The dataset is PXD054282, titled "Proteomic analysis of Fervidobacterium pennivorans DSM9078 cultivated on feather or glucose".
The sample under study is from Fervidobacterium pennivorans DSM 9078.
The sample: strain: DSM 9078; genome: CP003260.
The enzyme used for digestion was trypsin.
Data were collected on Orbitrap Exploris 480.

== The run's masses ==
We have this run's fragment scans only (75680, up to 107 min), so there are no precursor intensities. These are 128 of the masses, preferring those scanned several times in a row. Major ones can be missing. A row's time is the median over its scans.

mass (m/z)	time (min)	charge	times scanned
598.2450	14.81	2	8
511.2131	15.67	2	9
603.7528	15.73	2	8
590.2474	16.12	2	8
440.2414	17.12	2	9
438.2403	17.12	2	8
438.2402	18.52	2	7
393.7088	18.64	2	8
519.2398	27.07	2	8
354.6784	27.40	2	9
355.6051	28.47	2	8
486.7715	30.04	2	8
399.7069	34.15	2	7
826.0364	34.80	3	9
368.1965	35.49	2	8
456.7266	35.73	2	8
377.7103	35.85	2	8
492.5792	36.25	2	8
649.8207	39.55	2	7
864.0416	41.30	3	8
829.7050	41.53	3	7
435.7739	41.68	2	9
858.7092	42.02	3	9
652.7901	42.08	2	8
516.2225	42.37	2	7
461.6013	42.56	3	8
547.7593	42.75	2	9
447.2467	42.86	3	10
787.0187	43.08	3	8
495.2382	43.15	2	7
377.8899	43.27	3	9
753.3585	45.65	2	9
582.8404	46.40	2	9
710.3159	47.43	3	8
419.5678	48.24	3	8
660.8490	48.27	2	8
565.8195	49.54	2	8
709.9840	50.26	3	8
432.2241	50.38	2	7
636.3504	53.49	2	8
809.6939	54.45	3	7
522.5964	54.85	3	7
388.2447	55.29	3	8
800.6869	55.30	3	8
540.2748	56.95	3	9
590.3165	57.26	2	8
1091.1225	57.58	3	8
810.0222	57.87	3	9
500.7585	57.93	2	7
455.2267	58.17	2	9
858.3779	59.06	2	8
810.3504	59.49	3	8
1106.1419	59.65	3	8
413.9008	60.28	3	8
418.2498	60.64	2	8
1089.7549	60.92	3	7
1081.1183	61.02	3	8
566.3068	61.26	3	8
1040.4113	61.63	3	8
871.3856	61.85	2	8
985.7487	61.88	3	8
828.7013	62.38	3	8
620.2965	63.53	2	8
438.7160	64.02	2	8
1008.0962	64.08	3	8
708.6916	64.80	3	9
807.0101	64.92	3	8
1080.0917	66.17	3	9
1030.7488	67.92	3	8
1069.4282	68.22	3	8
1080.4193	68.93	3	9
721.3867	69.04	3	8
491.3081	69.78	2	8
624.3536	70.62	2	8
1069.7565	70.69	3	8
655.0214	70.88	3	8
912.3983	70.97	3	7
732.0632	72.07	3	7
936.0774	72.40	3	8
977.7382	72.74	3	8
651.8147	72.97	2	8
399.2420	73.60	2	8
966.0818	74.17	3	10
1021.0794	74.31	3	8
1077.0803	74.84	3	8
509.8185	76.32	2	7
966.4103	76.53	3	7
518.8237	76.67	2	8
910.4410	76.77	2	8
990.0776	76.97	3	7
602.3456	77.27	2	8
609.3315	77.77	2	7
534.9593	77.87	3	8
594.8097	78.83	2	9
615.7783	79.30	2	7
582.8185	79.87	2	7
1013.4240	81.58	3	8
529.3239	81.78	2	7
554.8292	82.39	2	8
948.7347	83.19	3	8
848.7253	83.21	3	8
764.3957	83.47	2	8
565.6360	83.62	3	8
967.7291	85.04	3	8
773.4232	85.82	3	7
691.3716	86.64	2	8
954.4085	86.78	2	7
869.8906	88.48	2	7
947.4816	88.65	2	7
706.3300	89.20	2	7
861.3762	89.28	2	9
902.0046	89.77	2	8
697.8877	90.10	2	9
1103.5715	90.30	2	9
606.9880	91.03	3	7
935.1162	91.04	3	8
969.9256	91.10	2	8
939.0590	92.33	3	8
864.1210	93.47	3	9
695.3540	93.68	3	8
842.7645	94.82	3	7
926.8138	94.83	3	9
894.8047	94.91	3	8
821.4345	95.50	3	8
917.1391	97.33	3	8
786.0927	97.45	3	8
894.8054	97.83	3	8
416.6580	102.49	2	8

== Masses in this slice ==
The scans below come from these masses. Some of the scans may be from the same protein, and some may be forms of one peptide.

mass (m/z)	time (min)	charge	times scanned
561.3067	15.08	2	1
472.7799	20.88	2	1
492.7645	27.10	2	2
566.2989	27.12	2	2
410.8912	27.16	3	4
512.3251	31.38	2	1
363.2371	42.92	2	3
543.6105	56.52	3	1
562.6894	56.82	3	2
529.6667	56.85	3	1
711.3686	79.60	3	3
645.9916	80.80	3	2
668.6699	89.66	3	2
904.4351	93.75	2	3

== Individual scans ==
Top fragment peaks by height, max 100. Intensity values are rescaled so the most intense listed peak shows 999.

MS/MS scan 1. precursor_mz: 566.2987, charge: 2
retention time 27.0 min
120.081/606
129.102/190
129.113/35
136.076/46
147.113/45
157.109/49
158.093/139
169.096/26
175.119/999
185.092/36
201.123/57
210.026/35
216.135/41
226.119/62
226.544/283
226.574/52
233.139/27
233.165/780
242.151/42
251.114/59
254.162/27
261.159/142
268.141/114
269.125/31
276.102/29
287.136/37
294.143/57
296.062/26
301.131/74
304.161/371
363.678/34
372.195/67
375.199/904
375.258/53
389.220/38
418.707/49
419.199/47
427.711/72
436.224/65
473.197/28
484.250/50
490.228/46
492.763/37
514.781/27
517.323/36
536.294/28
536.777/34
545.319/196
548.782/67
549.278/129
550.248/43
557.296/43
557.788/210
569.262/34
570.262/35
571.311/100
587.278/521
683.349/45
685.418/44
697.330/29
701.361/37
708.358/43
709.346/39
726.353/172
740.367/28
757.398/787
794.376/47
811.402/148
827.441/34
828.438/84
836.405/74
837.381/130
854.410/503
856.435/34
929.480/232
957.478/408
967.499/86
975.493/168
Proposed sequence: FIQRPDAER
Conf.: high, 99%
Source protein: Small ribosomal subunit protein uS3 (rpsC, H9UD91)
Fragment ions:
- y1, 175.119
- y3, 375.199
- b6, 757.398
- a2, 233.165
- immonium F, 120.081
- y5, 587.278
- y7-NH3, 854.410
- b8, 957.478
- y2, 304.161
- a8, 929.480
- p-NH3^2, 557.788
- b4, 545.319
- y6-NH3, 726.353
- b2, 261.159
- y1-NH3, 158.093
- y8-NH3, 967.499
- b7, 828.438
- y7-NH3^2, 427.711
- y6^2, 372.195
- y7^2, 436.224
- y5^2, 294.143
- y8-NH3^2, 484.250
- y1-H2O, 157.109
- y4, 490.228
- p-H2O^2, 557.296
- internal-IQ, 242.151
- b3, 389.220
- y8^2, 492.763
- y2-NH3, 287.136
- a4, 517.323
- immonium R, 129.113
- y5-H2O, 569.262
- y6-NH3^2, 363.678
- y4-NH3, 473.197
- b6-NH3, 740.367
- internal-RP, 254.162

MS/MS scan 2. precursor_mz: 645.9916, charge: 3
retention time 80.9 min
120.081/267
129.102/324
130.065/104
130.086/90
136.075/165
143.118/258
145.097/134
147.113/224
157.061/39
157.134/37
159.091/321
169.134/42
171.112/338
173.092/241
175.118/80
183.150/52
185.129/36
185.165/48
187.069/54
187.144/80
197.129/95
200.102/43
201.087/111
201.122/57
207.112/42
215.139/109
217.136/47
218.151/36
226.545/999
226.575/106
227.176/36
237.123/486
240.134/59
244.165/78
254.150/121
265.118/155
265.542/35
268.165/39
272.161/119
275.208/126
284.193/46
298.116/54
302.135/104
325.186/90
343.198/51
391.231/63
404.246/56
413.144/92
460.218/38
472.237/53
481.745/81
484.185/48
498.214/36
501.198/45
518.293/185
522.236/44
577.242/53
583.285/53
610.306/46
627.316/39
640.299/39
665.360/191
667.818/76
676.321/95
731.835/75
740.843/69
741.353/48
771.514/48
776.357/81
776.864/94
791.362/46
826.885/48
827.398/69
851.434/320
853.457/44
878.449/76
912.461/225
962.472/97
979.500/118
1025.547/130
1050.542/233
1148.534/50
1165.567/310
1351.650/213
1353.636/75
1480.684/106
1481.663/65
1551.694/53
Proposed sequence: LGLTAEWDAQWFNEKK
Conf.: high, 99%
Source protein: Small ribosomal subunit protein uS3 (rpsC, H9UD91)
Fragment ions:
- b2, 171.112
- y1-H2O, 129.102
- immonium W, 159.091
- y6, 851.434
- y9, 1165.567
- immonium F, 120.081
- a2, 143.118
- internal-TA, 173.092
- y8, 1050.542
- y1, 147.113
- y10, 1351.650
- y5, 665.360
- y4, 518.293
- internal-TA-CO, 145.097
- y2, 275.208
- internal-GLT-H2O, 254.150
- internal-GLT, 272.161
- y7, 979.500
- internal-AE, 201.087
- internal-LT, 215.139
- y11, 1480.684
- internal-TAE, 302.135
- y7-NH3, 962.472
- y10^2, 676.321
- internal-LT-H2O, 197.129
- y12^2 13C, 776.864
- y1-NH3, 130.086
- y12^2, 776.357
- y7-NH3^2, 481.745
- internal-LT-CO, 187.144
- y10-NH3^2, 667.818
- y11-H2O^2, 731.835
- y11^2, 740.843
- y3, 404.246
- internal-DA, 187.069
- y9^2, 583.285
- internal-WFNE, 577.242
- y12, 1551.694
- internal-GLTA, 343.198
- y9-NH3, 1148.534
- y13^2, 826.885
- b3, 284.193
- internal-AQ, 200.102

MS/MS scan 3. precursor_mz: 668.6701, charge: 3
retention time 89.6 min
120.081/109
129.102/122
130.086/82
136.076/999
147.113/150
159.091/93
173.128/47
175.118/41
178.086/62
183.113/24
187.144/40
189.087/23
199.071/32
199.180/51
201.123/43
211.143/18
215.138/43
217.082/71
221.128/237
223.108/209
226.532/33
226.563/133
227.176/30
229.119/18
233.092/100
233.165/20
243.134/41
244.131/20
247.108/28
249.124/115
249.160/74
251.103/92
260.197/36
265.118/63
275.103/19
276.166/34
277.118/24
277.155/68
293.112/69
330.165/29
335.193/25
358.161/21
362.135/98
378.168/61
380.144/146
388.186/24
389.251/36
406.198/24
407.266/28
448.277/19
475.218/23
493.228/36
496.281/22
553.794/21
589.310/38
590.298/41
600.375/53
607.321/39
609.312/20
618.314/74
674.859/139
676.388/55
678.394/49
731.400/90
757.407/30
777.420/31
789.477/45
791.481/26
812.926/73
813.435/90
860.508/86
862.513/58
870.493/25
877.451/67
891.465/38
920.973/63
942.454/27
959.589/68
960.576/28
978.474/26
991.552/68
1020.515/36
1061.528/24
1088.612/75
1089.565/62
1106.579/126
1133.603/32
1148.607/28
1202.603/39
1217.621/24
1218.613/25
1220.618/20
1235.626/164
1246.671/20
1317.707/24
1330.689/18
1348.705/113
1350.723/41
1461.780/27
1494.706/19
Proposed sequence: YSEYLLEDEAIRDFIK
Conf.: high, 99%
Source protein: Small ribosomal subunit protein uS3 (rpsC, H9UD91)
Fragment ions:
- immonium Y, 136.076
- a2, 223.108
- y10, 1235.626
- y1, 147.113
- b3, 380.144
- y11^2, 674.859
- y9, 1106.579
- y1-H2O, 129.102
- y11, 1348.705
- immonium F, 120.081
- b2-H2O, 233.092
- b3-H2O, 362.135
- b2, 251.103
- y13^2 13C, 813.435
- y12^2, 731.400
- y1-NH3, 130.086
- internal-YL-CO, 249.160
- y10^2, 618.314
- y13^2, 812.926
- internal-SE, 217.082
- internal-EY, 293.112
- y8, 991.552
- internal-YL, 277.155
- y14^2, 877.451
- internal-EY-CO, 265.118
- y15^2, 920.973
- y9-NH3, 1089.565
- y7, 862.513
- internal-LL-CO, 199.180
- y5, 678.394
- internal-LE-CO, 215.138
- internal-LE, 243.134
- internal-SEYL, 493.228
- y2, 260.197
- y3-H2O, 389.251
- internal-SE-H2O, 199.071
- internal-LL, 227.176
- y3, 407.266
- y12, 1461.780
- y6, 791.481
- y10-NH3, 1218.613
- internal-EYL, 406.198
- y10-H2O, 1217.621
- internal-EYL-H2O, 388.186
- internal-SE-CO, 189.087
- y8^2, 496.281
- y9^2, 553.794
- internal-LED, 358.161
- y10-H2O^2, 609.312
- internal-EY-H2O, 275.103
- y11-H2O, 1330.689

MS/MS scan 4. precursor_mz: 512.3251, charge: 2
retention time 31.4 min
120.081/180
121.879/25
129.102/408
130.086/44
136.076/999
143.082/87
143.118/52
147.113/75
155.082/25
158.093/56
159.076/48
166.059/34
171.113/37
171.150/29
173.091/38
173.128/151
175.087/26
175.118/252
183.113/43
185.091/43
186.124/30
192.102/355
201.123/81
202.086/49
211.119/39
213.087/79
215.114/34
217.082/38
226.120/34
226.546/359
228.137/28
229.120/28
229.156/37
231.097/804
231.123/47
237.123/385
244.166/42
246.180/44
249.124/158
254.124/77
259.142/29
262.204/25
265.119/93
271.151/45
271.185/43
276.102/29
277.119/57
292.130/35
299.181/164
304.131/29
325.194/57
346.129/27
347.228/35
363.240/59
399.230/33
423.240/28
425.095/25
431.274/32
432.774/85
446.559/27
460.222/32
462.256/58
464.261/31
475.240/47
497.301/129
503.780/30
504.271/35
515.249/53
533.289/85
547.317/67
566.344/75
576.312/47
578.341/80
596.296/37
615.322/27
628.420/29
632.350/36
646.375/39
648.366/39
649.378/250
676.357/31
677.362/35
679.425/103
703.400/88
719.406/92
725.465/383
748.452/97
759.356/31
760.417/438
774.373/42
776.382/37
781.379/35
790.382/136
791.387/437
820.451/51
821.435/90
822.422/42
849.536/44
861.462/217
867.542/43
Proposed sequence: AARPGILIGR
Conf.: medium, 70%
Next best: something else (very low, 30%)
Source protein: Small ribosomal subunit protein uS3 (rpsC, H9UD91), if the peptide is right
Fragment ions:
- y7, 725.465
- y1, 175.118
- b3, 299.181
- b7, 679.425
- b2, 143.082
- y8-NH3^2, 432.774
- b6, 566.344
- y7^2, 363.240
- y1-NH3, 158.093
- b9, 849.536
- a3, 271.185
- y2-NH3, 215.114
- y6, 628.420

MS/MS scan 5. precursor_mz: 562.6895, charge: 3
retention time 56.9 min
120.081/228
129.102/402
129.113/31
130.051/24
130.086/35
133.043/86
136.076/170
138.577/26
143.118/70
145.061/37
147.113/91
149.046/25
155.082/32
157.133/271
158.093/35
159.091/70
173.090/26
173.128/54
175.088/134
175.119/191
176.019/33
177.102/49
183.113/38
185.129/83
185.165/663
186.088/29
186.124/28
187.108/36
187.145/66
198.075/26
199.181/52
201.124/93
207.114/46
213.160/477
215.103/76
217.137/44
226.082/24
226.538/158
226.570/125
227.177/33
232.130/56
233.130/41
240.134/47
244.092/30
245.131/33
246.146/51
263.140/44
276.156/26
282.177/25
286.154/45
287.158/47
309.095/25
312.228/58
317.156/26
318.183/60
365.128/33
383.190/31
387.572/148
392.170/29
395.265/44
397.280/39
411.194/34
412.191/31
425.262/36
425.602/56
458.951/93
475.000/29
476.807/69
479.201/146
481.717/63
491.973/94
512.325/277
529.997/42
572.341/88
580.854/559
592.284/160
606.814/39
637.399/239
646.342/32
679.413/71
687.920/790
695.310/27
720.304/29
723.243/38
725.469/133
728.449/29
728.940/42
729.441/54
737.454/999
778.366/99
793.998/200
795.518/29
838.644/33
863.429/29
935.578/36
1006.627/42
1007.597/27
Proposed sequence: VLVTIHAARPGILIGR
Conf.: high, 99%
Source protein: Small ribosomal subunit protein uS3 (rpsC, H9UD91)
Fragment ions:
- y14^2, 737.454
- y13^2, 687.920
- a2, 185.165
- y11^2, 580.854
- b2, 213.160
- y10^2, 512.325
- y12^2, 637.399
- y15^2, 793.998
- y1, 175.119
- y7, 725.469
- y14^3, 491.973
- internal-VT, 201.124
- y13^3, 458.951
- y11-NH3^2, 572.341
- y13-NH3^2, 679.413
- y9^2, 476.807
- b3, 312.228
- internal-VT-CO, 173.128
- y14-NH3^2 13C, 729.441
- internal-IL-CO, 199.181
- b4-H2O, 395.265
- y14-NH3^2, 728.940
- internal-GILI, 397.280
- internal-VT-H2O, 183.113
- y9-NH3, 935.578
- y1-NH3, 158.093
- internal-IL, 227.177
- internal-PG, 155.082
- immonium R, 129.113
- y14-H2O^2, 728.449

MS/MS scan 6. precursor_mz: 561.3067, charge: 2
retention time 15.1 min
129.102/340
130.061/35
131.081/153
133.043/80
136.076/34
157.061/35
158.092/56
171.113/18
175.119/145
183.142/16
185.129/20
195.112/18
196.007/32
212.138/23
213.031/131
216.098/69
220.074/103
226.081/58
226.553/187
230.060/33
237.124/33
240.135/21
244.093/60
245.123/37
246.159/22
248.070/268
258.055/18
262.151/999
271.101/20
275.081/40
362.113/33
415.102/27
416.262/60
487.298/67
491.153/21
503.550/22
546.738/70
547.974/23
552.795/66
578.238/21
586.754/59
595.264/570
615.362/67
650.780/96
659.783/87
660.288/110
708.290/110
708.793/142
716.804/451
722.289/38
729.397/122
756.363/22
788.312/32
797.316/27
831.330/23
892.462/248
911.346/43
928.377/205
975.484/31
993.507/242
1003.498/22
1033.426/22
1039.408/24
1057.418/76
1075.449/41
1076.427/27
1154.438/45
Proposed sequence: KTYNQAGIAR
Conf.: high, 99%
Source protein: Small ribosomal subunit protein uS3 (rpsC, H9UD91)
Fragment ions:
- y8, 892.462
- y9, 993.507
- y1, 175.119
- y7, 729.397
- y5, 487.298
- y6, 615.362
- p-NH3^2, 552.795
- y4, 416.262
- y1-NH3, 158.092
- immonium Y, 136.076
- y9-H2O, 975.484
- b2-H2O, 212.138
- y2, 246.159

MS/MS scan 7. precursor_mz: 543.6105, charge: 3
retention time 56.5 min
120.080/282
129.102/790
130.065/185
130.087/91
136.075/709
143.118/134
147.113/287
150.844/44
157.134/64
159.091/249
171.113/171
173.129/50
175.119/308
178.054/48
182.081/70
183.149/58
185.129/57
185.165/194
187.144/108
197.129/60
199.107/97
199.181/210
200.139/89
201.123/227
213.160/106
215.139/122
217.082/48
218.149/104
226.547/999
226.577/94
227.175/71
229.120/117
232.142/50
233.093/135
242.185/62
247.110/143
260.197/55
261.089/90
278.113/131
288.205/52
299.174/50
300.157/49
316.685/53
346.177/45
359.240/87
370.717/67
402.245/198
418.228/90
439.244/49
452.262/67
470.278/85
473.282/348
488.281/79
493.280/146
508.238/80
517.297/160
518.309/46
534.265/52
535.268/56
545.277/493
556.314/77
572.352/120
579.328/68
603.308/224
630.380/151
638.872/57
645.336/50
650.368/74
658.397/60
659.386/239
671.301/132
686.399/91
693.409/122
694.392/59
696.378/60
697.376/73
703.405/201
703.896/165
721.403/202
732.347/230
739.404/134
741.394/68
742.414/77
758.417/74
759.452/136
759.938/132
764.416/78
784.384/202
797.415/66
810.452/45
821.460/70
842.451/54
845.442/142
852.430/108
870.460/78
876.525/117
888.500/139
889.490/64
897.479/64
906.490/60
Proposed sequence: KYSEYLLEDEAIR
Conf.: high, 99%
Source protein: Small ribosomal subunit protein uS3 (rpsC, H9UD91)
Fragment ions:
- immonium Y, 136.075
- y1, 175.119
- y6, 732.347
- y5, 603.308
- b6, 784.384
- y7, 845.442
- b5, 671.301
- y3, 359.240
- y4-H2O, 470.278
- b4, 508.238
- y4, 488.281
- b7, 897.479
- y2, 288.205
Another precursor seems to contribute: KIPEGC(+57.02)TWSVAGIGR [z=3] - y2 232.142, b2 242.185, y4 402.245, y5 473.282, y6 572.352, y7 659.386

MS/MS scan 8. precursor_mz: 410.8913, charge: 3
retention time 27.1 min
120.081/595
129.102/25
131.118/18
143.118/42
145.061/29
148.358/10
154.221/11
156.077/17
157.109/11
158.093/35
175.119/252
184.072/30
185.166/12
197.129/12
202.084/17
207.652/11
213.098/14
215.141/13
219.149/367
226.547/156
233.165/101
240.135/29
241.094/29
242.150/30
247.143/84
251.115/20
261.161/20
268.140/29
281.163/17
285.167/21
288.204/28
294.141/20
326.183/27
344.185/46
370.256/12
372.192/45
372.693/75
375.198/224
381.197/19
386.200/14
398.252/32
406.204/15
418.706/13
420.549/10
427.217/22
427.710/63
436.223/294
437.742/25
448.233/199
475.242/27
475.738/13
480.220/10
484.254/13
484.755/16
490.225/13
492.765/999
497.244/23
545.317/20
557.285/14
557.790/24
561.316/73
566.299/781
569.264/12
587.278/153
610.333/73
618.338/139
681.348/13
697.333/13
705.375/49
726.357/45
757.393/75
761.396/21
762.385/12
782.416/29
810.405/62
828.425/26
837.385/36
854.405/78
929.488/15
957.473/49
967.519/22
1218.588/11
Compared with scan 1, the neutral mass is about 99.07 Da heavier. Recurring here: scan 1's y1, y3, y4, y5, y5^2, y6^2, y7^2 and y8^2.
Proposed sequence: VFIQRPDAER
Conf.: high, 99%
Source protein: Small ribosomal subunit protein uS3 (rpsC, H9UD91)
Fragment ions:
- y8^2, 492.765
- y9^2, 566.299
- immonium F, 120.081
- a2, 219.149
- y7^2, 436.223
- y1, 175.119
- y3, 375.198
- y5, 587.278
- internal-FI-CO, 233.165
- b2, 247.143
- y7-NH3, 854.405
- y7-NH3^2, 427.710
- y6-NH3, 726.357
- y6^2, 372.192
- y1-NH3, 158.093
- internal-IQR, 398.252
- internal-IQ, 242.150
- y9-NH3^2, 557.790
- internal-QRPD, 497.244
- y7-H2O^2, 427.217
- internal-QR, 285.167
- internal-FI, 261.161
- y5^2, 294.141
- internal-FIQR, 545.317
- y8-NH3^2 13C, 484.755
- y4, 490.225
- y8-NH3^2, 484.254
- y5-H2O, 569.264
- y1-H2O, 157.109

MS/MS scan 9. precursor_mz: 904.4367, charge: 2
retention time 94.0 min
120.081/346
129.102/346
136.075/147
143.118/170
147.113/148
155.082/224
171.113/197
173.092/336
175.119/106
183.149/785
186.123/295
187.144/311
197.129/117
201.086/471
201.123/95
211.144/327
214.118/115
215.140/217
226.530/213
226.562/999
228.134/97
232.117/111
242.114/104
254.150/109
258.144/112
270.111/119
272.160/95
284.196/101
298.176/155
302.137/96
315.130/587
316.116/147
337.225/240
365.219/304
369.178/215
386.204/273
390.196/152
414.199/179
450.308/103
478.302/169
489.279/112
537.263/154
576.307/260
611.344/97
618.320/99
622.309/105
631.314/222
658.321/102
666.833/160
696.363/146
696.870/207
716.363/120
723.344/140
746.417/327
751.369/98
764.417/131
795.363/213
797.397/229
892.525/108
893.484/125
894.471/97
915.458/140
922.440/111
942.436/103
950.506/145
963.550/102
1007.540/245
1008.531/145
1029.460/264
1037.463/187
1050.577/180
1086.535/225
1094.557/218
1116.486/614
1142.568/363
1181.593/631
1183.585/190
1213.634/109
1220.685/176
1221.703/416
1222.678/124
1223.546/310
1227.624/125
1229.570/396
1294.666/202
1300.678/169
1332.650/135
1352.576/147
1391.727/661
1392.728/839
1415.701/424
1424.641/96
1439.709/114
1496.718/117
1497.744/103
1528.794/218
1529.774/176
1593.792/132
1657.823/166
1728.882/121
Compared with scan 2, this peptide measures about 128.09 Da lighter. The peaks in common include scan 2's b2, b3 and y1. Moved by the same mass: that scan's y4 to 390.196 (y3 here), y5 to 537.263 (y4 here), y6 to 723.344 (y5 here), y8 to 922.440 (y7 here), y9 to 1037.463 (y8 here).
Proposed sequence: LGLTAEWDAQWFNEK
Conf.: fairly high, 90%
Source protein: Small ribosomal subunit protein uS3 (rpsC, H9UD91)
Fragment ions:
- immonium F, 120.081
- y1-H2O, 129.102
- y9, 1223.546
- b2, 171.113
- y8, 1037.463
- a2, 143.118
- y4, 537.263
- y3, 390.196
- y1, 147.113
- y10, 1352.576
- y5, 723.344
- y2-H2O, 258.144
- y7, 922.440
- b3, 284.196

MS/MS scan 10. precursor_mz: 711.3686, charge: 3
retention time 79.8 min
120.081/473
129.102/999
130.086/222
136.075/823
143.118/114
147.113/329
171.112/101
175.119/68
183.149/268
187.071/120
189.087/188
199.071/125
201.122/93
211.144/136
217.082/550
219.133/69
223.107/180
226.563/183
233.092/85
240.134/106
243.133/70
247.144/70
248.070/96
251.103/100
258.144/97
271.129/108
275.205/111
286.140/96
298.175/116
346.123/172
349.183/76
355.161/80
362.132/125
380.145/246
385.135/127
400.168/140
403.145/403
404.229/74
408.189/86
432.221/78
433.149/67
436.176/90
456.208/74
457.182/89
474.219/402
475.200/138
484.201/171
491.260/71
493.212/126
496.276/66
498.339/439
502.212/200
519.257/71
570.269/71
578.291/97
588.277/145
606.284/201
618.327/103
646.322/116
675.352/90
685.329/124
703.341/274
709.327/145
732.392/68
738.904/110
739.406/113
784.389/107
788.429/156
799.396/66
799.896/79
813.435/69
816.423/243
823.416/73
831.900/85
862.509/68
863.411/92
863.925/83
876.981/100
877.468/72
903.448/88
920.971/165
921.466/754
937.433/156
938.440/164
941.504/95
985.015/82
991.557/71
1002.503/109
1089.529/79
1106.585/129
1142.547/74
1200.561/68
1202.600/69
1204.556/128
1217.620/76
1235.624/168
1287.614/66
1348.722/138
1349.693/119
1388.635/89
Compared with scan 3, the neutral mass is about 128.10 Da heavier. Recurring here: scan 3's y8, y8^2, y9, y10, y10^2, y11, y14^2 and y15^2.
Proposed sequence: KYSEYLLEDEAIRDFIK
Conf.: high, 98%
Source protein: Small ribosomal subunit protein uS3 (rpsC, H9UD91)
Fragment ions:
- y1-H2O, 129.102
- immonium Y, 136.075
- immonium F, 120.081
- y1, 147.113
- internal-YSE, 380.145
- y1-NH3, 130.086
- y10, 1235.624
- y15^2, 920.971
- y11, 1348.722
- y9, 1106.585
- internal-YSE-H2O, 362.132
- y16^2, 1002.503
- b6, 784.389
- y10^2, 618.327
- b14^2, 863.411
- y10-H2O, 1217.620
- y14^2, 877.468
- y8, 991.557
- y7, 862.509
- y8^2, 496.276

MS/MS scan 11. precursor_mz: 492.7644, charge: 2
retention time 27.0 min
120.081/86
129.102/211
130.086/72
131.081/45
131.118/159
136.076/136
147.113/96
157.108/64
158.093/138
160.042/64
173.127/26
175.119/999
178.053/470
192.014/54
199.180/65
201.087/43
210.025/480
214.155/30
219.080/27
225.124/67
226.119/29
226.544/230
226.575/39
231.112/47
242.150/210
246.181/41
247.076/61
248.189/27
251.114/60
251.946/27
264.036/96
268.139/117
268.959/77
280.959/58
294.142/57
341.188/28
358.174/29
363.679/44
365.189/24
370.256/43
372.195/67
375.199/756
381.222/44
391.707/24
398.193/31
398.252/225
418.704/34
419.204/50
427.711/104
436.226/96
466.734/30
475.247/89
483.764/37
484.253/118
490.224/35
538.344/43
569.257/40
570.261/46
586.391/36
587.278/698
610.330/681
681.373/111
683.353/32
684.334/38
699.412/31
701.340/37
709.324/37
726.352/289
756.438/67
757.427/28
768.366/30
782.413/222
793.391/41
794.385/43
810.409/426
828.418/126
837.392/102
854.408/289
Against scan 1, this peptide measures about 147.07 Da lighter. The peaks in common include that scan's y1, y3, y4, y5, y5^2, y6^2 and y7^2. Shifted by that mass: scan 1's b3 to 242.150 (b2 here), b4 to 398.252 (b3 here), b6 to 610.330 (b5 here), b7 to 681.373 (b6 here), b8 to 810.409 (b7 here).
Proposed sequence: IQRPDAER
Conf.: high, 99%
Source protein: Small ribosomal subunit protein uS3 (rpsC, H9UD91)
Fragment ions:
- y1, 175.119
- y3, 375.199
- y5, 587.278
- b5, 610.330
- b7, 810.409
- y7-NH3, 854.408
- y6-NH3, 726.352
- b3, 398.252
- a7, 782.413
- b2, 242.150
- y1-NH3, 158.093
- p-NH3^2, 484.253
- b6, 681.373
- y7-NH3^2, 427.711
- y7^2, 436.226
- b2-NH3, 225.124
- y6^2, 372.195
- y1-H2O, 157.108
- y5^2, 294.142
- y6-NH3^2, 363.679
- b3-NH3, 381.222
- internal-AE, 201.087
- a3, 370.256
- b7-NH3, 793.391
- p-H2O^2, 483.764
- y4, 490.224
- a2, 214.155
- y3-NH3, 358.174
- b6^2, 341.188

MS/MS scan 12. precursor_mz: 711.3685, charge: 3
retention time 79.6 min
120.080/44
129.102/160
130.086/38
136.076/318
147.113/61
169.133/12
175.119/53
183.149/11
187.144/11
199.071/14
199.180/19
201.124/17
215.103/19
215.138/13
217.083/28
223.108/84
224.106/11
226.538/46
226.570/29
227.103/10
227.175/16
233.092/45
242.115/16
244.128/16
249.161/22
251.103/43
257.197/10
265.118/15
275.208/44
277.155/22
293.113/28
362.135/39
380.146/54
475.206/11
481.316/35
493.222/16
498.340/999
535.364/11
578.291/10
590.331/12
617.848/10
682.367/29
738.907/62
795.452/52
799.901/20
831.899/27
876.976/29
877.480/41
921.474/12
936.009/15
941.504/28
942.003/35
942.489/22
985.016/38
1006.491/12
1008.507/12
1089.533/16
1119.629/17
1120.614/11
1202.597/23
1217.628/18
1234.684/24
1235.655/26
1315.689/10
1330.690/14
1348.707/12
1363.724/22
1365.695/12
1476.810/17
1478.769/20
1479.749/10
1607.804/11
Against scan 3, the neutral mass is about 128.10 Da heavier. Shared peaks include scan 3's b2, b3 and y1. Shifted by that mass, divided by the ion's charge: scan 3's y3 to 535.364 (y4 here), y9 to 1234.684 (y10 here), y9^2 to 617.848 (y10^2 here), y10 to 1363.724 (y11 here), y10^2 to 682.367 (y11^2 here).
Proposed sequence: YSEYLLEDEAIRDFIKK
Conf.: high, 99%
Source protein: Small ribosomal subunit protein uS3 (rpsC, H9UD91)
Fragment ions:
- immonium Y, 136.076
- y1-H2O, 129.102
- a2, 223.108
- y12^2, 738.907
- y1, 147.113
- b3, 380.146
- y13^2, 795.452
- b2-H2O, 233.092
- y2, 275.208
- immonium F, 120.080
- b2, 251.103
- y14^2 13C, 877.480
- b3-H2O, 362.135
- y1-NH3, 130.086
- y16^2, 985.016
- y15^2 13C, 942.003
- y11^2, 682.367
- y14^2, 876.976
- y15^2, 941.504
- y10, 1234.684
- y11, 1363.724
- y12, 1476.810
- y4, 535.364
- y2-H2O, 257.197
- y10^2, 617.848

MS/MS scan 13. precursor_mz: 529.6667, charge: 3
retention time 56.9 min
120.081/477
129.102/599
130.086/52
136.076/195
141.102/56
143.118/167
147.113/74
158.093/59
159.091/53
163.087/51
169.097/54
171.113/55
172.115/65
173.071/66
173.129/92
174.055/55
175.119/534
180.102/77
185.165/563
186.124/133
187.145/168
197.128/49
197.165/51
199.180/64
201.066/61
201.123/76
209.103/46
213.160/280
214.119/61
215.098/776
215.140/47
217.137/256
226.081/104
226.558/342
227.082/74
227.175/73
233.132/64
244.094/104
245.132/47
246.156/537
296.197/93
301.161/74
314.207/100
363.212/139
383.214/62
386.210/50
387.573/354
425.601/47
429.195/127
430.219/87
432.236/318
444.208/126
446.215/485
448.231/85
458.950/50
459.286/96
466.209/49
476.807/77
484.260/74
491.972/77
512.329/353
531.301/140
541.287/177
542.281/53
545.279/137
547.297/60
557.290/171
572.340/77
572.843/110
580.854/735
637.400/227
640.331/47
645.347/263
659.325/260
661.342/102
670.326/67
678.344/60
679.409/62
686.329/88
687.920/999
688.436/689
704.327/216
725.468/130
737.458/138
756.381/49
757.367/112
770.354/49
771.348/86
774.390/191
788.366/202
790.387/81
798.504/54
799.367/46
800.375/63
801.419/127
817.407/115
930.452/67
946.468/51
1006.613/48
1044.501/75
Relative to scan 5, the neutral mass is about 99.07 Da lighter. Shared peaks include scan 5's y9^2, y10^2, y11^2, y12^2, y13^2, y13^3, y14^2 and y14^3. Moved by the same mass: that scan's b3 to 213.160 (b2 here).
Proposed sequence: LVTIHAARPGILIGR
Conf.: high, 99%
Source protein: Small ribosomal subunit protein uS3 (rpsC, H9UD91)
Fragment ions:
- y13^2, 687.920
- y11^2, 580.854
- a2, 185.165
- y1, 175.119
- y10^2, 512.329
- b2, 213.160
- y12^2, 637.400
- y14^2, 737.458
- y7, 725.468
- y11-NH3^2 13C, 572.843
- b3, 314.207
- b3-H2O, 296.197
- y14^3, 491.972
- y11-NH3^2, 572.340
- y9^2, 476.807
- y13-NH3^2, 679.409
- y1-NH3, 158.093
- y13^3, 458.950
- y10-NH3, 1006.613

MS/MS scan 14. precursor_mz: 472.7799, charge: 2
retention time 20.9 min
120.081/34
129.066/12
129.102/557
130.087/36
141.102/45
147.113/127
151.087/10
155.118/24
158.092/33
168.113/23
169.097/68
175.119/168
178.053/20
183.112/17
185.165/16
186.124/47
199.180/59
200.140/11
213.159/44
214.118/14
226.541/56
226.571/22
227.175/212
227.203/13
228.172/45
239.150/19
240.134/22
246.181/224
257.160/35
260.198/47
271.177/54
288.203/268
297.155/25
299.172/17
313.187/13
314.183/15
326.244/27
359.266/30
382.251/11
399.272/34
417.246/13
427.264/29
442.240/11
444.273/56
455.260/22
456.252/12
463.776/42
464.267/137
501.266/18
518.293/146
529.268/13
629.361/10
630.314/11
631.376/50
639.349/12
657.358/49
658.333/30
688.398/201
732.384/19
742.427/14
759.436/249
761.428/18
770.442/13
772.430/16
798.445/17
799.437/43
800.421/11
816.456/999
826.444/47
Proposed sequence: KGAGITELR
Conf.: high, 99%
Source protein: Small ribosomal subunit protein uS3 (rpsC, H9UD91)
Fragment ions:
- y8, 816.456
- y2, 288.203
- y7, 759.436
- y6, 688.398
- y1, 175.119
- y4, 518.293
- p-NH3^2, 464.267
- b2-NH3, 169.097
- y2-NH3, 271.177
- y5, 631.376
- b7, 657.358
- b2, 186.124
- y8-NH3, 799.437
- p-H2O^2, 463.776
- b3, 257.160
- a5, 399.272
- y1-NH3, 158.092
- b5, 427.264
- b4-NH3, 297.155
- b2-H2O, 168.113
- b3-NH3, 240.134
- b3-H2O, 239.150
- y4-NH3, 501.266
- internal-GAGI, 299.172
- y8-H2O, 798.445
- b4, 314.183
- b8, 770.442
- y3, 417.246
- internal-GA, 129.066
- b7-H2O, 639.349
- a7, 629.361

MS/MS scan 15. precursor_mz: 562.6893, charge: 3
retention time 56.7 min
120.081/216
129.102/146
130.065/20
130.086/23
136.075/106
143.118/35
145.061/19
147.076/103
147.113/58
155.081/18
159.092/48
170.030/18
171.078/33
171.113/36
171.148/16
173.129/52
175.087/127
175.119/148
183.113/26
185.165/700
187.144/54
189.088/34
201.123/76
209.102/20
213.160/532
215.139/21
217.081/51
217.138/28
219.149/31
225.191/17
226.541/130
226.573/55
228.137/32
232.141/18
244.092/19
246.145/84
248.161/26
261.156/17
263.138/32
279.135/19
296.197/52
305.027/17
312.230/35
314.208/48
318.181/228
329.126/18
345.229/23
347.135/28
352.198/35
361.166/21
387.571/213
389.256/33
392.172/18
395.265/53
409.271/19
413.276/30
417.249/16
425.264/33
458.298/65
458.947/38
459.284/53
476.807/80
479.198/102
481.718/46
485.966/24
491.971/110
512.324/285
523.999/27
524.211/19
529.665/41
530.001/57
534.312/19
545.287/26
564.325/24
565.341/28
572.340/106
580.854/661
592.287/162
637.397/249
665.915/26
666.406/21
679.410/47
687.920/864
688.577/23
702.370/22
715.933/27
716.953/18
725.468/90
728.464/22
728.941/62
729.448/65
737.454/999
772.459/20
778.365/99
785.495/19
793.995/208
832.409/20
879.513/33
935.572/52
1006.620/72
The same precursor as scan 5 and at about the same time. Shared peaks include that scan's y10^2, y11^2, y12^2, y13^2, y13^3, y14^2, y14^3 and y15^2.
Proposed sequence: VLVTIHAARPGILIGR
Conf.: high, 99%
Source protein: Small ribosomal subunit protein uS3 (rpsC, H9UD91)
Fragment ions:
- y14^2, 737.454
- y13^2, 687.920
- a2, 185.165
- y11^2, 580.854
- b2, 213.160
- y10^2, 512.324
- y12^2, 637.397
- y15^2, 793.995
- y1, 175.119
- y14^3, 491.971
- y11-NH3^2, 572.340
- y7, 725.468
- y9^2, 476.807
- internal-VT, 201.123
- y10-NH3, 1006.620
- y14-NH3^2 13C, 729.448
- y14-NH3^2, 728.941
- y15^3 13C, 530.001
- internal-TI-CO, 187.144
- b4-H2O, 395.265
- y13^3 13C, 459.284
- internal-LVT-H2O, 296.197
- y9-NH3, 935.572
- internal-VT-CO, 173.129
- internal-LVT, 314.208
- y13-NH3^2, 679.410
- y15^3, 529.665
- y13^3, 458.947
- internal-GI, 171.113
- internal-GI-CO, 143.118
- b3, 312.230
- internal-TIH, 352.198
- b4, 413.276
- internal-VT-H2O, 183.113
- y3, 345.229
- internal-TI, 215.139
- internal-HA, 209.102
- internal-PG, 155.081
- y2, 232.141

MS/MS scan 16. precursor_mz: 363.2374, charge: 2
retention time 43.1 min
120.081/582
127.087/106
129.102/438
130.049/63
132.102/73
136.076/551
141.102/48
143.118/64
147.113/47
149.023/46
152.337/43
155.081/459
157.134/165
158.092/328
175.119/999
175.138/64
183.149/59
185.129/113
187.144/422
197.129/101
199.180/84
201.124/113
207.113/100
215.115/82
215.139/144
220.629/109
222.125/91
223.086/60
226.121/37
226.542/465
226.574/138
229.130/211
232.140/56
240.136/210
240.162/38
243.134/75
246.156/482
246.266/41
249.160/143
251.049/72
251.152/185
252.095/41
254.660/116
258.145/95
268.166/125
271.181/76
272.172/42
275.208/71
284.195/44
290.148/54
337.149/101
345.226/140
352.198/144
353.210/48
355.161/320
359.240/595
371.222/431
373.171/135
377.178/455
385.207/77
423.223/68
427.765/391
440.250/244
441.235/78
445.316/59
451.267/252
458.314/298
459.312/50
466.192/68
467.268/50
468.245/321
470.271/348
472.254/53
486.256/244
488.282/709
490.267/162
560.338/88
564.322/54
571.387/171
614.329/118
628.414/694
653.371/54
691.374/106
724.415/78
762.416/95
Against scan 15, this peptide measures about 960.59 Da lighter. Recurring here: scan 15's y1, y2 and y3.
Proposed sequence: PGILIGR
Conf.: high, 99%
Source protein: Small ribosomal subunit protein uS3 (rpsC, H9UD91)
Fragment ions:
- y1, 175.119
- y6, 628.414
- b2, 155.081
- y1-NH3, 158.092
- y5, 571.387
- y3, 345.226
- b3, 268.166
- a2, 127.087
- y2-NH3, 215.115
- y2, 232.140
- internal-GIL, 284.195

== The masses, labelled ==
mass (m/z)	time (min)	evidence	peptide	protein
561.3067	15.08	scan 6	KTYNQAGIAR	rpsC
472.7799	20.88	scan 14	KGAGITELR	rpsC
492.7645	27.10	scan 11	IQRPDAER	rpsC
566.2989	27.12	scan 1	FIQRPDAER	rpsC
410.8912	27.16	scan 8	VFIQRPDAER	rpsC
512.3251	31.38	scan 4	AARPGILIGR (uncertain)	rpsC, if the peptide is right
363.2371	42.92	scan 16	PGILIGR	rpsC
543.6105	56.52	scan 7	KYSEYLLEDEAIR	rpsC
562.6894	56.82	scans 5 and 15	VLVTIHAARPGILIGR	rpsC
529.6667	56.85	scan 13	LVTIHAARPGILIGR	rpsC
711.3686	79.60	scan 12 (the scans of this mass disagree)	YSEYLLEDEAIRDFIKK	rpsC
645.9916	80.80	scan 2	LGLTAEWDAQWFNEKK	rpsC
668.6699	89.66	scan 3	YSEYLLEDEAIRDFIK	rpsC
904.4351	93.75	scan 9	LGLTAEWDAQWFNEK	rpsC

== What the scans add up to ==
- Scans 1, 2, 3, 5, 6, 7, 8, 9, 10, 11, 12, 13, 14, 15 and 16: 14 peptides of Small ribosomal subunit protein uS3 (rpsC, H9UD91). These scans cover residues 12-88 of its 209 residues. Scan 4 may belong here too.